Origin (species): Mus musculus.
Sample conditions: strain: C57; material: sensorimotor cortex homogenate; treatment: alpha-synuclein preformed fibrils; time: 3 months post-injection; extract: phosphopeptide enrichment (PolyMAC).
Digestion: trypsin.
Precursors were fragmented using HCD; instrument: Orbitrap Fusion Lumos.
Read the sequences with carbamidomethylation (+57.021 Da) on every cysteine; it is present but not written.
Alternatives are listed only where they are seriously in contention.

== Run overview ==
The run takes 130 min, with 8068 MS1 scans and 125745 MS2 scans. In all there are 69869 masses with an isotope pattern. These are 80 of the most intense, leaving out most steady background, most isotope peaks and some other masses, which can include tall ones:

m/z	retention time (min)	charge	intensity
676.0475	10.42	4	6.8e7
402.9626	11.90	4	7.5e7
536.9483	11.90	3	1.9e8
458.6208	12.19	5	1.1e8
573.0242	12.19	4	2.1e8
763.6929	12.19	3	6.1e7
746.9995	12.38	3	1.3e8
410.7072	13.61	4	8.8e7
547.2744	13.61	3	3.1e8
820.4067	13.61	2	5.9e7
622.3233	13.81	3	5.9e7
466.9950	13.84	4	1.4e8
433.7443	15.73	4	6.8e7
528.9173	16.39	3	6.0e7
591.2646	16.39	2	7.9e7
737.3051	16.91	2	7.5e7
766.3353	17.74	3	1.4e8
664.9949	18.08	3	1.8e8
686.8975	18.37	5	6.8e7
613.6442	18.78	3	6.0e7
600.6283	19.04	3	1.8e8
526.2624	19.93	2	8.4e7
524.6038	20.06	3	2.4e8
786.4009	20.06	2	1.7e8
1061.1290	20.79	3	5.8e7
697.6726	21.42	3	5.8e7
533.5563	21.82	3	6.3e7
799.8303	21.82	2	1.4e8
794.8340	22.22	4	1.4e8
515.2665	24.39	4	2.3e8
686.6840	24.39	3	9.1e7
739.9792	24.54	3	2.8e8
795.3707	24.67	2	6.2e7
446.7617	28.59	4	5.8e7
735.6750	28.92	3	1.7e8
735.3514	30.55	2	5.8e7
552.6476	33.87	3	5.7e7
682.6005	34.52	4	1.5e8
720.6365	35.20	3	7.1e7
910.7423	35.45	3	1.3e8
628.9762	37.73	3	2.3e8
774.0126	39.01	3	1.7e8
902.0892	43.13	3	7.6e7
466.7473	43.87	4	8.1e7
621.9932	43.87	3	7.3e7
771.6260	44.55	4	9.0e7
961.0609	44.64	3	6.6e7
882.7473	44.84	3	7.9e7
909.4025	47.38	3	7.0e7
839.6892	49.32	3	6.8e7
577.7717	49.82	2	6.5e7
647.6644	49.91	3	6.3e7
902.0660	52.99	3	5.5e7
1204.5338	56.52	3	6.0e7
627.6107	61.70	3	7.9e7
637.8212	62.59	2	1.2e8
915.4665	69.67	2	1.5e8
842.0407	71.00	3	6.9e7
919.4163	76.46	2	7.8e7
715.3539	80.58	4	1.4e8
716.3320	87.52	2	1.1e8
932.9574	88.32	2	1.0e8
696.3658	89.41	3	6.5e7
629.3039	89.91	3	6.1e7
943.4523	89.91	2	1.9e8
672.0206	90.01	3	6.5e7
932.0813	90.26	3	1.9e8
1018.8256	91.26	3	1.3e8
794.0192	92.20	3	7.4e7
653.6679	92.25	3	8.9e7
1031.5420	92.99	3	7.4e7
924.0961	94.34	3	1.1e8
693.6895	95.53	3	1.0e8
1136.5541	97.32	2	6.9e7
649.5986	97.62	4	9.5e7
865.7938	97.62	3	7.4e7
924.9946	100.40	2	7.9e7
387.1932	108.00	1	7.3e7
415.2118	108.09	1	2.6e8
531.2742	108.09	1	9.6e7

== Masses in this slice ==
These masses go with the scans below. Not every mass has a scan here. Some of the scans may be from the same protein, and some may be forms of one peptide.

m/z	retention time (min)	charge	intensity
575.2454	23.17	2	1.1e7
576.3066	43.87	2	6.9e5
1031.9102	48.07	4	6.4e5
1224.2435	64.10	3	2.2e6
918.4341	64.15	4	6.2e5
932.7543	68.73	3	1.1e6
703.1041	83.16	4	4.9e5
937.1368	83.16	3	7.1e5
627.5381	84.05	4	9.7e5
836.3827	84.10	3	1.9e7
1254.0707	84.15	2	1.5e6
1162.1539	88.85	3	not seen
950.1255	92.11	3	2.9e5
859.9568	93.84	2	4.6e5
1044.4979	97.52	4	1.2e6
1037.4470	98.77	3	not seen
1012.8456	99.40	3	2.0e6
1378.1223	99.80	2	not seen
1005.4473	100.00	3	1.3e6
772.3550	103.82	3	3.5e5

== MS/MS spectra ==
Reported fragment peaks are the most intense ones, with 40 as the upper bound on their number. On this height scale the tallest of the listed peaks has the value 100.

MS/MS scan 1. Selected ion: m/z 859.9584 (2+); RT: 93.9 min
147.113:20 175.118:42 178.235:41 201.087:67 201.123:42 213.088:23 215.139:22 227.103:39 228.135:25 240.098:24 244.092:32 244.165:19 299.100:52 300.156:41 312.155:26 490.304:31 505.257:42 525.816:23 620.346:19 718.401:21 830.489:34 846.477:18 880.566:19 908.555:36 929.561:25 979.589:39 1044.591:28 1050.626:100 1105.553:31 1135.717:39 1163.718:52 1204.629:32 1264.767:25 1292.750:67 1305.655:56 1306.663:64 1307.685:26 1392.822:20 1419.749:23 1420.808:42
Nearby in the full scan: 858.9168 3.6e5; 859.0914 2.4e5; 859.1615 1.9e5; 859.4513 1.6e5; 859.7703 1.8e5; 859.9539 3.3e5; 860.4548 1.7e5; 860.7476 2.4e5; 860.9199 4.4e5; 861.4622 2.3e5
First choice: SVLRPELLAAIEQLS(+79.97) [99%]
Peak labels: y2-98 at 201.123 | y2 at 299.100 | b9(2+) at 490.304 | b10(2+) at 525.816 | b8 at 908.555 | b9 at 979.589 | b10 at 1050.626 | a11 at 1135.717 | b11 at 1163.718 | a12 at 1264.767 | b12 at 1292.750 | a13 at 1392.822 | b13 at 1420.808
Probable co-eluting peptide: AEVITCDVLLVCIGR/2 at m/z 859.45, with y1 at 175.118 | b2 at 201.087 | b3 at 300.156 | y4 at 505.257 | y7 at 830.489 | y8 at 929.561 | y9 at 1044.591 | y11 at 1305.655

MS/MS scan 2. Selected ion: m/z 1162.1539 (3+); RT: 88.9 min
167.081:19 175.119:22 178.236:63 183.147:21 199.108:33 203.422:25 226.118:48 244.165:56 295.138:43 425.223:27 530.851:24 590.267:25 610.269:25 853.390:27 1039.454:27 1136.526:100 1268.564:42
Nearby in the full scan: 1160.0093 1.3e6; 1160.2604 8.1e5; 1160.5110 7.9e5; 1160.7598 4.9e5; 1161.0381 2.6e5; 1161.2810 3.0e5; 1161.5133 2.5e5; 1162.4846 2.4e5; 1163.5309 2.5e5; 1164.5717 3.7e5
First choice: SEGFELYNNSAQNGSPES(+79.97)PQMPWTEYSEPK as its M+1 isotope [20%]; alternatively SEGFELYNNSAQNGS(+79.97)PESPQMPWTEYSEPK as its M+1 isotope [15%]; alternatively SEGFELY(+79.97)NNSAQNGSPESPQMPWTEYSEPK as its M+1 isotope [15%]; alternatively S(+79.97)EGFELYNNSAQNGSPESPQMPWTEYSEPK as its M+1 isotope [5%]
The doubt is over which residue is modified.
Peak labels, assuming the first: y2 at 244.165 | y7 at 853.390 | y8 at 1039.454 | y9 at 1136.526

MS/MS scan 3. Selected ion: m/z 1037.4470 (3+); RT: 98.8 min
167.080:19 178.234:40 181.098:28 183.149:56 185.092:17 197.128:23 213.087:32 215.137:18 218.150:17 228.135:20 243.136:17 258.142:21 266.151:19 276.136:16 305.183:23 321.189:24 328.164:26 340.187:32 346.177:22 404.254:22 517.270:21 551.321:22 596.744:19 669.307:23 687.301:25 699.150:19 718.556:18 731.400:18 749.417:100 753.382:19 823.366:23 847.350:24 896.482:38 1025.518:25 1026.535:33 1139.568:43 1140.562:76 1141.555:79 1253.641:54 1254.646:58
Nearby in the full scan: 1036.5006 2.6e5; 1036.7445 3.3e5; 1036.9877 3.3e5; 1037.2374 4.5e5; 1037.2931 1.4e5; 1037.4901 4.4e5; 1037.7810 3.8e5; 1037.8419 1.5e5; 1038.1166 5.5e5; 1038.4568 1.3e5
First choice: M(+15.99)KES(+79.97)ETFSDSS(+79.97)PIEIIDEFPTFVSAK [25%]; alternatively M(+15.99)KESETFS(+79.97)DSS(+79.97)PIEIIDEFPTFVSAK [15%]; alternatively M(+15.99)KESET(+79.97)FSDSS(+79.97)PIEIIDEFPTFVSAK [10%]; alternatively M(+15.99)KESETFSDS(+79.97)S(+79.97)PIEIIDEFPTFVSAK [10%]
The doubt is over which residue is modified.
Peak labels, assuming the first: y2 at 218.150 | b2 at 276.136 | y3 at 305.183 | int FPT-18 at 328.164 | int PIE at 340.187 | int FPT at 346.177 | y4 at 404.254 | y5 at 551.321 | y7-18 at 731.400 | y7 at 749.417 | y8 at 896.482 | y9 at 1025.518 | y10 at 1140.562 | y11 at 1253.641 | y11+i at 1254.646

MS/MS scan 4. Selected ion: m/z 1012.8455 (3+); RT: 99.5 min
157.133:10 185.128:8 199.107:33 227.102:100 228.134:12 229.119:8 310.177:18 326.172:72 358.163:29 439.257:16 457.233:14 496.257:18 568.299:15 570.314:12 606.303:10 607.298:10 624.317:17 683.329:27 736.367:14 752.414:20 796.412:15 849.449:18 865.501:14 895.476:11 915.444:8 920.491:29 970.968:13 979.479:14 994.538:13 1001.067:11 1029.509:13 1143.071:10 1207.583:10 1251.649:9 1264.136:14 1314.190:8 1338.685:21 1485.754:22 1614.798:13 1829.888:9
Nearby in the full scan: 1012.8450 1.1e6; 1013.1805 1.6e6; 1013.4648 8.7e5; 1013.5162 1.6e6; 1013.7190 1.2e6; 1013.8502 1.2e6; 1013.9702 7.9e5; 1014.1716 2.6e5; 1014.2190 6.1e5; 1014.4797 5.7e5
First choice: LAPEVLEDLVQNTEFSEQELKQWYK [99%]
Peak labels: a2 at 157.133 | b2 at 185.128 | y2 at 310.177 | int PEV at 326.172 | int LED at 358.163 | int PEVL at 439.257 | int VLED at 457.233 | y3 at 496.257 | int PEVLE at 568.299 | y4-17 at 607.298 | y4 at 624.317 | int PEVLED at 683.329 | b7 at 752.414 | b8-18 at 849.449 | y6 at 865.501 | y14(2+) at 915.444 | y15-17(2+) at 970.968 | y15(2+) at 979.479 | y7 at 994.538 | y18(2+) at 1143.071 | y19(2+) at 1207.583 | y9 at 1251.649 | y20(2+) at 1264.136 | y10 at 1338.685 | y11 at 1485.754 | y12 at 1614.798 | y14 at 1829.888

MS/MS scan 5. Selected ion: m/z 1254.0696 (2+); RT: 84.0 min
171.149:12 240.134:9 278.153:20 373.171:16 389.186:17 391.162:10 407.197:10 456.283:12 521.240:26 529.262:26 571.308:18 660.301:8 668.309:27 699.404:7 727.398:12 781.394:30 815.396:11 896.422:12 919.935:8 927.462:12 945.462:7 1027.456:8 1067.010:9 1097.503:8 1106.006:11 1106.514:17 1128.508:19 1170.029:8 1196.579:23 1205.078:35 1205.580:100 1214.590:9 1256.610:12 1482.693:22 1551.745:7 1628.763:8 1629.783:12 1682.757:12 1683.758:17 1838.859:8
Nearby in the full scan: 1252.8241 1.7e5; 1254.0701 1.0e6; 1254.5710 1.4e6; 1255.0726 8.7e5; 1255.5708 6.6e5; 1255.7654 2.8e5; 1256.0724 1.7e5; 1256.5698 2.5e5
First choice: VVKEDGVMS(+79.97)PEKTMDIFNEMK [99%]
Peak labels: a2 at 171.149 | y2 at 278.153 | int KED at 373.171 | y3-18 at 389.186 | int FNE at 391.162 | y3 at 407.197 | b4 at 456.283 | y4 at 521.240 | b5 at 571.308 | y5 at 668.309 | a7 at 699.404 | b7 at 727.398 | y6 at 781.394 | y7 at 896.422 | y16-98(2+) at 919.935 | b9-98 at 927.462 | y8 at 1027.456 | y19-98(2+) at 1106.006 | y19-98(2+)+i at 1106.514 | y9 at 1128.508 | parent-98(2+) at 1205.078 | y10 at 1256.610 | y12 at 1482.693 | b15-98 at 1628.763 | y14-98 at 1682.757 | y14-98+i at 1683.758 | y16-98 at 1838.859

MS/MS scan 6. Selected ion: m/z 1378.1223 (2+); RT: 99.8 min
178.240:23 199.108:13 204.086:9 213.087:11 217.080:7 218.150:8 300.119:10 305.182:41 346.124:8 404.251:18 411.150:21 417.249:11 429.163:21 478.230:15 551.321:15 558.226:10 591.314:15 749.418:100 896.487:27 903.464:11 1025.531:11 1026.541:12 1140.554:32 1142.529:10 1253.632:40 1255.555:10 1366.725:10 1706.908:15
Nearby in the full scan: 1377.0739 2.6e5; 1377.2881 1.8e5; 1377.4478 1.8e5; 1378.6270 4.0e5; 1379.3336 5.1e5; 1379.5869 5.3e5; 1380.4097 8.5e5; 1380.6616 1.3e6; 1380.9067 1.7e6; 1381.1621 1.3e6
First choice: ESETFSDSS(+79.97)PIEIIDEFPTFVSAK [65%]; alternatively ESETFSDS(+79.97)SPIEIIDEFPTFVSAK [15%]; alternatively ESETFS(+79.97)DSSPIEIIDEFPTFVSAK [10%]; alternatively ESET(+79.97)FSDSSPIEIIDEFPTFVSAK [5%]
The doubt is over which residue is modified.
Peak labels, assuming the first: int PT at 199.108 | b2 at 217.080 | y2 at 218.150 | y3 at 305.182 | b3 at 346.124 | y4 at 404.251 | b4-18 at 429.163 | y5 at 551.321 | y7 at 749.418 | y8 at 896.487 | y9 at 1025.531 | y9+i at 1026.541 | y10 at 1140.554 | y11 at 1253.632 | y12 at 1366.725

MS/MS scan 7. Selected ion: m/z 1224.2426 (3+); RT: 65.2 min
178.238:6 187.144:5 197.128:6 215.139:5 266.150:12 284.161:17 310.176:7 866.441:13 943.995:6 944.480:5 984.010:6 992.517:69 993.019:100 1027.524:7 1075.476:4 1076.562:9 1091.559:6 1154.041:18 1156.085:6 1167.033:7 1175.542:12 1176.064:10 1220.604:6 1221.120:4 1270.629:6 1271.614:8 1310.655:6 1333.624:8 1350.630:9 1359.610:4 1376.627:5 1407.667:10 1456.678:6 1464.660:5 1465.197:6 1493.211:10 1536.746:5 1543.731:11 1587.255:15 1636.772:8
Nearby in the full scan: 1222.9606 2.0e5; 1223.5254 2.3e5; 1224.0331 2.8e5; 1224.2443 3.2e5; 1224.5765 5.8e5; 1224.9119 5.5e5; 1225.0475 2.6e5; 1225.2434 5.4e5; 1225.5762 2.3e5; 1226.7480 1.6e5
First choice: ITSVSTGNLCTEEQS(+79.97)PPPRPEAYPIPTQTYTR [80%]; alternatively ITSVSTGNLCT(+79.97)EEQSPPPRPEAYPIPTQTYTR [10%]
The doubt is over which residue is modified.
Peak labels, assuming the first: a2 at 187.144 | b2-18 at 197.128 | b2 at 215.139 | b3-18 at 284.161 | y7 at 866.441 | y16(2+) at 943.995 | y17-17(2+) at 984.010 | y17(2+) at 992.517 | y17(2+)+i at 993.019 | y9 at 1076.562 | y22-98(2+) at 1270.629 | y11 at 1310.655 | y23-98(2+) at 1350.630 | b27-18(2+) at 1493.211 | y13 at 1536.746

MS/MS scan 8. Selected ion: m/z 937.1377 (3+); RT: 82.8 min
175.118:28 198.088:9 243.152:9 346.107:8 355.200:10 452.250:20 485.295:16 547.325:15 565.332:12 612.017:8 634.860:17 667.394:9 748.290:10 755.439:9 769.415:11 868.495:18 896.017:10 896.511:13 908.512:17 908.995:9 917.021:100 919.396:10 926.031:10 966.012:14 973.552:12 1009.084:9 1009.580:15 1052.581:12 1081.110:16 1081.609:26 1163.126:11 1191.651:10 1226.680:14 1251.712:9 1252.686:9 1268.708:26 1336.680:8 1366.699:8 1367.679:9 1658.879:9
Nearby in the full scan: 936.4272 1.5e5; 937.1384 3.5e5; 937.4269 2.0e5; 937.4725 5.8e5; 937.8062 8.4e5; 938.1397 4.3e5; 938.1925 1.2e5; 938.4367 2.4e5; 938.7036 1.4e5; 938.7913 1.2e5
First choice: ADGSGYGSALPPEKLPYLVELS(+79.97)PGRR [90%]
Peak labels: y1 at 175.118 | y4(2+) at 243.152 | int PEK at 355.200 | int PPEK at 452.250 | y4 at 485.295 | int PPEKL at 565.332 | y11-98(2+) at 634.860 | y6-98 at 667.394 | b9-18 at 748.290 | y13-98(2+) at 755.439 | y15-98(2+) at 868.495 | y16-98(2+) at 917.021 | y16(2+) at 966.012 | y17-98(2+) at 973.552 | y18-98(2+) at 1009.084 | y18-98(2+)+i at 1009.580 | y20-98(2+) at 1081.110 | y20-98(2+)+i at 1081.609 | y11-98 at 1268.708 | y11 at 1366.699

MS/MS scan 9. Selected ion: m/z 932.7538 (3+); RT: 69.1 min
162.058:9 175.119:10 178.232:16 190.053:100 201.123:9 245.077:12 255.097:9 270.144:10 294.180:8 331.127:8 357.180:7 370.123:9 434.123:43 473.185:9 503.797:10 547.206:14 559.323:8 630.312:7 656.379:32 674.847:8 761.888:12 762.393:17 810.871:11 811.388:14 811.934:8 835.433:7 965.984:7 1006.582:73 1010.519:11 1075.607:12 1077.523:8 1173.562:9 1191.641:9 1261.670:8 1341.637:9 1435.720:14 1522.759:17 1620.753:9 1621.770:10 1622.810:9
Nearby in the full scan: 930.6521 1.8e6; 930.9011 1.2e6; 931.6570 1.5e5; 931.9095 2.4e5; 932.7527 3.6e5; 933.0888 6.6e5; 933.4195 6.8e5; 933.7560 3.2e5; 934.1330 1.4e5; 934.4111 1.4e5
First choice: (+42.01)-M(+15.99)EDIDQSSLVSSSADS(+79.97)PPRPPPAFK [98%]
Peak labels: a1 at 162.058 | b1 at 190.053 | int SL at 201.123 | int ED at 245.077 | b2-64 at 255.097 | y2 at 294.180 | int DQS at 331.127 | b3-64 at 370.123 | b3 at 434.123 | int EDID at 473.185 | y9(2+) at 503.797 | b4 at 547.206 | y5 at 559.323 | y6 at 656.379 | y13-98(2+) at 674.847 | y15-98(2+) at 761.888 | y15-98(2+)+i at 762.393 | y15(2+) at 810.871 | y9 at 1006.582 | y10-98 at 1075.607 | y12-98 at 1261.670 | y12-18 at 1341.637 | y14-98 at 1435.720 | y15-98 at 1522.759 | y15 at 1620.753

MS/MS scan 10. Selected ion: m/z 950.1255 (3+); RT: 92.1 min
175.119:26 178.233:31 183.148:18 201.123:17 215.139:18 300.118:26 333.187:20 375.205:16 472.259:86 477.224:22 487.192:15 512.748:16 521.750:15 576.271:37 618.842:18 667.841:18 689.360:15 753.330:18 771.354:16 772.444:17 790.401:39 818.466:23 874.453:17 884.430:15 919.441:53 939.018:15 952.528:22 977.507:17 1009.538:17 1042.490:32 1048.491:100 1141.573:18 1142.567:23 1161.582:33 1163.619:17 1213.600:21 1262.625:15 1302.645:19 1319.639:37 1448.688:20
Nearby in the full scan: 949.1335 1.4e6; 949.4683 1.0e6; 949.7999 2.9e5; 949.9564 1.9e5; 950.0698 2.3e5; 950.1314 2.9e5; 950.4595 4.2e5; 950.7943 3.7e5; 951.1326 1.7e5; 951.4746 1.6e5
First choice: EHGYLGNLSAVASTEGTIEETLNEASR [99%]
Peak labels: y1 at 175.119 | int LS at 201.123 | int TI at 215.139 | y3 at 333.187 | b9-18(2+) at 477.224 | b4 at 487.192 | b10-18(2+) at 512.748 | b10(2+) at 521.750 | y5 at 576.271 | y6 at 689.360 | b7-18 at 753.330 | b7 at 771.354 | y7 at 790.401 | b8 at 884.430 | y8 at 919.441 | b10 at 1042.490 | y9 at 1048.491 | b11 at 1141.573 | b11+i at 1142.567 | y10 at 1161.582 | y11 at 1262.625 | y12 at 1319.639 | y13 at 1448.688

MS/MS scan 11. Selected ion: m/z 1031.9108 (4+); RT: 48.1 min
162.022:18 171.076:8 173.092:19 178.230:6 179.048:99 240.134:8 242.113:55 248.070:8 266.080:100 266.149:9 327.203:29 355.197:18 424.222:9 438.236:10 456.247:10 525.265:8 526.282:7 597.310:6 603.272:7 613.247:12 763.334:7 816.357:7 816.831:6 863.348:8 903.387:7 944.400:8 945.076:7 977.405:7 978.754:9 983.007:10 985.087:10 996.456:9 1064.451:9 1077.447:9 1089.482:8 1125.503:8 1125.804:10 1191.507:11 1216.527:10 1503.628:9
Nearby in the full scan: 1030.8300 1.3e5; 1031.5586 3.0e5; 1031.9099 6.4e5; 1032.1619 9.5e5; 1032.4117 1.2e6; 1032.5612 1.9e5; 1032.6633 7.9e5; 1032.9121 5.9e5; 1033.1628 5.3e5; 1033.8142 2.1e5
First choice: no confident match

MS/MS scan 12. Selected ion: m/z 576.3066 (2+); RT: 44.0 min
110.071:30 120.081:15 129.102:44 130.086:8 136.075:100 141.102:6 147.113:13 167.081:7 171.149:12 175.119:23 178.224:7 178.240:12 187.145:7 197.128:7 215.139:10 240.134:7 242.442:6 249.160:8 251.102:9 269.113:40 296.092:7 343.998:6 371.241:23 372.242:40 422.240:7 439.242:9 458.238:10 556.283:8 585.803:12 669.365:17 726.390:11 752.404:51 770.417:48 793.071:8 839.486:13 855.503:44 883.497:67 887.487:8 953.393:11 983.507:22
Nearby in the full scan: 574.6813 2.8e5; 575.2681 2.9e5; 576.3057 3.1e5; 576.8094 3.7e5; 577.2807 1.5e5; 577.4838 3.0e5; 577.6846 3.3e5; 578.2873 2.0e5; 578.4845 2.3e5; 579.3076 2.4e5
First choice: GGGREVITIYS [85%]
Peak labels: imm. Y at 136.075 | int IT-28 at 187.145 | int IT-18 at 197.128 | int IT at 215.139 | y2-18 at 251.102 | y2 at 269.113 | b6 at 556.283 | b7 at 669.365 | b8-18 at 752.404 | b8 at 770.417 | a9 at 855.503 | b9 at 883.497

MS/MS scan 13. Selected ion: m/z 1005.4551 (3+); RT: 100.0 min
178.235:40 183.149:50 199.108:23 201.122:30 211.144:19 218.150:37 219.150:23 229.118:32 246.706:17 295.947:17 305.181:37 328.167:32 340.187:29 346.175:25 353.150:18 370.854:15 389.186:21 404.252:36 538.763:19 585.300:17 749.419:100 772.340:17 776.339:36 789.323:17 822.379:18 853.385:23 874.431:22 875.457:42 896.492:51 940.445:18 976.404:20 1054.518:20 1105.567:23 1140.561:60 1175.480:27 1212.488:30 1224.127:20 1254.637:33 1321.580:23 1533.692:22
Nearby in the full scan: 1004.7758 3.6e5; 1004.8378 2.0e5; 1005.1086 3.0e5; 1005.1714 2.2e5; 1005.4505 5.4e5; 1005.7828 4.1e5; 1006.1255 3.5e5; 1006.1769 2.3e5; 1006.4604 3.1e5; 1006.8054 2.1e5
First choice: MKESETFSDSS(+79.97)PIEIIDEFPTFVSAK [55%]; alternatively MKESETFSDS(+79.97)SPIEIIDEFPTFVSAK [15%]; alternatively MKESETFS(+79.97)DSSPIEIIDEFPTFVSAK [10%]
The doubt is over which residue is modified.
Peak labels, assuming the first: y2-17 at 201.122 | y2 at 218.150 | y3 at 305.181 | int FPT-18 at 328.167 | int PIE at 340.187 | int FPT at 346.175 | b3 at 389.186 | y4 at 404.252 | y7 at 749.419 | b7 at 853.385 | y8 at 896.492 | y10 at 1140.561

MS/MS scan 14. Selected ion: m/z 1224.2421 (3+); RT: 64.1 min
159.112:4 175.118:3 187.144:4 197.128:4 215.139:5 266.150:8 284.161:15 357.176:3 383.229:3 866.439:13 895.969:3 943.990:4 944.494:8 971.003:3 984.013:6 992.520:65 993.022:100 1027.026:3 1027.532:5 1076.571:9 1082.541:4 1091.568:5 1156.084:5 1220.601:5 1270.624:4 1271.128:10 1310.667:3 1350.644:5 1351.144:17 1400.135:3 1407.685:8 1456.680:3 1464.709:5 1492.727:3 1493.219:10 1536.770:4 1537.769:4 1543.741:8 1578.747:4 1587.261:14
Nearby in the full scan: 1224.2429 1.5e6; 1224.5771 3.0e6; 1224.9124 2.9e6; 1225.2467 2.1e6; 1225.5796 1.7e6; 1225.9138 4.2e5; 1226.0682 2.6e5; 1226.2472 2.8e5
First choice: ITSVSTGNLCTEEQS(+79.97)PPPRPEAYPIPTQTYTR [90%]
Peak labels: y1 at 175.118 | a2 at 187.144 | b2-18 at 197.128 | b2 at 215.139 | b3-18 at 284.161 | b4-18 at 383.229 | y7 at 866.439 | y16(2+) at 943.990 | y16(2+)+i at 944.494 | y17-17(2+) at 984.013 | y17(2+) at 992.520 | y17(2+)+i at 993.022 | y18-98(2+) at 1027.026 | y18-98(2+)+i at 1027.532 | y9 at 1076.571 | y22-98(2+) at 1270.624 | y22-98(2+)+i at 1271.128 | y11 at 1310.667 | y23-98(2+) at 1350.644 | y13 at 1536.770 | y13+i at 1537.769

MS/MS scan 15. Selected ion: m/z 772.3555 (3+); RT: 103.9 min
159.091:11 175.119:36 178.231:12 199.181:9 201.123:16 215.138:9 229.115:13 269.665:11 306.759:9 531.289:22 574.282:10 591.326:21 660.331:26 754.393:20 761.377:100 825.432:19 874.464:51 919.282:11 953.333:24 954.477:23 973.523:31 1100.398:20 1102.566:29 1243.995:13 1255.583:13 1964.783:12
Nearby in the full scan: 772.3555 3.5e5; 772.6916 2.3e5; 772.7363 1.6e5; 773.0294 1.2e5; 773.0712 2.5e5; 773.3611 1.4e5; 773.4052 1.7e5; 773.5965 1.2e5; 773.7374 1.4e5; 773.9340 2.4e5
First choice: NGDENYMEFLEVLTEQLDR [99%]
Peak labels: y1 at 175.119 | int LT at 215.138 | y4 at 531.289 | y5 at 660.331 | y6 at 761.377 | y7 at 874.464 | b8 at 953.333 | y8 at 973.523 | b9 at 1100.398 | y9 at 1102.566
Probable co-eluting peptide: FKPFTVEIVDSVEAYATMLR/3 at m/z 772.74, with y5 at 591.326 | y6 at 754.393 | y7 at 825.432 | y8 at 954.477

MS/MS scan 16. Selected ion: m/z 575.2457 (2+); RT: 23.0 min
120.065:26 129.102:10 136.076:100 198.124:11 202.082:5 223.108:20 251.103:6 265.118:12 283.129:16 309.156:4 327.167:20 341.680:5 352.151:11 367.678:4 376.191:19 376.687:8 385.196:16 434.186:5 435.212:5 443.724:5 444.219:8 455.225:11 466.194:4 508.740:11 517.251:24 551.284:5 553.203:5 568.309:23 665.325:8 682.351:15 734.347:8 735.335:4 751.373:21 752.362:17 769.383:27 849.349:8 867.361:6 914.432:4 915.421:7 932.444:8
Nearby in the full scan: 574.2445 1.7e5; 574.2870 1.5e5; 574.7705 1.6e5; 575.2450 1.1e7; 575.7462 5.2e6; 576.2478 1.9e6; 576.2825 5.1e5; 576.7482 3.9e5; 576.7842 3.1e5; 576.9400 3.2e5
First choice: S(+79.97)KEQLNSYT [99%]
Peak labels: y1 at 120.065 | imm. Y at 136.076 | b2-98 at 198.124 | int NS at 202.082 | int SY-28 at 223.108 | int SY at 251.103 | y2-18 at 265.118 | y2 at 283.129 | b3-98 at 327.167 | b6-98(2+) at 341.680 | y3-18 at 352.151 | b7-98(2+) at 385.196 | b7(2+) at 434.186 | b4-98 at 455.225 | y4-18 at 466.194 | b4 at 553.203 | b5-98 at 568.309 | b6-98 at 682.351 | b7-98 at 769.383 | b7-18 at 849.349 | b7 at 867.361 | b8-98 at 932.444

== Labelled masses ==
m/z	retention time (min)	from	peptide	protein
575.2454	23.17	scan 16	S(+79.97)KEQLNSYT	Gpm6b
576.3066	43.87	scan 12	GGGREVITIYS	Slc12a5 (or a close relative)
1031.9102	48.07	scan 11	unlabelled	-
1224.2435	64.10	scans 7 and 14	ITSVSTGNLCTEEQS(+79.97)PPPRPEAYPIPTQTYTR	Afdn
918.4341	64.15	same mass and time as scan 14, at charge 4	ITSVSTGNLCTEEQS(+79.97)PPPRPEAYPIPTQTYTR	Afdn
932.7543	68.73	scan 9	(+42.01)-M(+15.99)EDIDQSSLVSSSADS(+79.97)PPRPPPAFK	Rtn4
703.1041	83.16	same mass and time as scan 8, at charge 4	ADGSGYGSALPPEKLPYLVELS(+79.97)PGRR	Afdn
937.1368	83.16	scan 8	ADGSGYGSALPPEKLPYLVELS(+79.97)PGRR	Afdn
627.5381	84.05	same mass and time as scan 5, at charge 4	VVKEDGVMS(+79.97)PEKTMDIFNEMK	Rtn4
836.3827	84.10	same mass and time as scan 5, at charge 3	VVKEDGVMS(+79.97)PEKTMDIFNEMK	Rtn4
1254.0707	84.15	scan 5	VVKEDGVMS(+79.97)PEKTMDIFNEMK	Rtn4
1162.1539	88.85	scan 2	SEGFELYNNSAQNGSPES(+79.97)PQMPWTEYSEPK as its M+1 isotope (only a guess)	Afdn, if the peptide is right
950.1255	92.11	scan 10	EHGYLGNLSAVASTEGTIEETLNEASR	Rtn4
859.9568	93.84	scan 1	SVLRPELLAAIEQLS(+79.97)	Ubxn6
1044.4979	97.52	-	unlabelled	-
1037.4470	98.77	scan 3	M(+15.99)KES(+79.97)ETFSDSS(+79.97)PIEIIDEFPTFVSAK (only a guess)	Rtn4, if the peptide is right
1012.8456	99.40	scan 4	LAPEVLEDLVQNTEFSEQELKQWYK	Hpcal4
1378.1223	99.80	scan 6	ESETFSDSS(+79.97)PIEIIDEFPTFVSAK (site uncertain)	Rtn4
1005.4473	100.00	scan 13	MKESETFSDSS(+79.97)PIEIIDEFPTFVSAK (site uncertain)	Rtn4
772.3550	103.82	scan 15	NGDENYMEFLEVLTEQLDR	Slc12a5

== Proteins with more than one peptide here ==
- Scans 5, 6, 9, 10 and 13: 5 peptides of Reticulon-4 (Rtn4, Q99P72). These scans cover residues 1-25, 232-258, 336-356 and 829-854 of its 1162 residues. Scan 3 may belong here too.
- Scans 7, 8 and 14: 2 peptides of Afadin (Afdn, Q9QZQ1). These scans cover residues 370-395 and 1197-1228 of its 1820 residues. Scan 2 may belong here too.
- Scans 12 and 15: 2 peptides of Solute carrier family 12 member 5 (Slc12a5, Q91V14). These scans cover residues 1104-1122 and 1128-1138 of its 1138 residues. 1 of the peptides could also come from a close relative.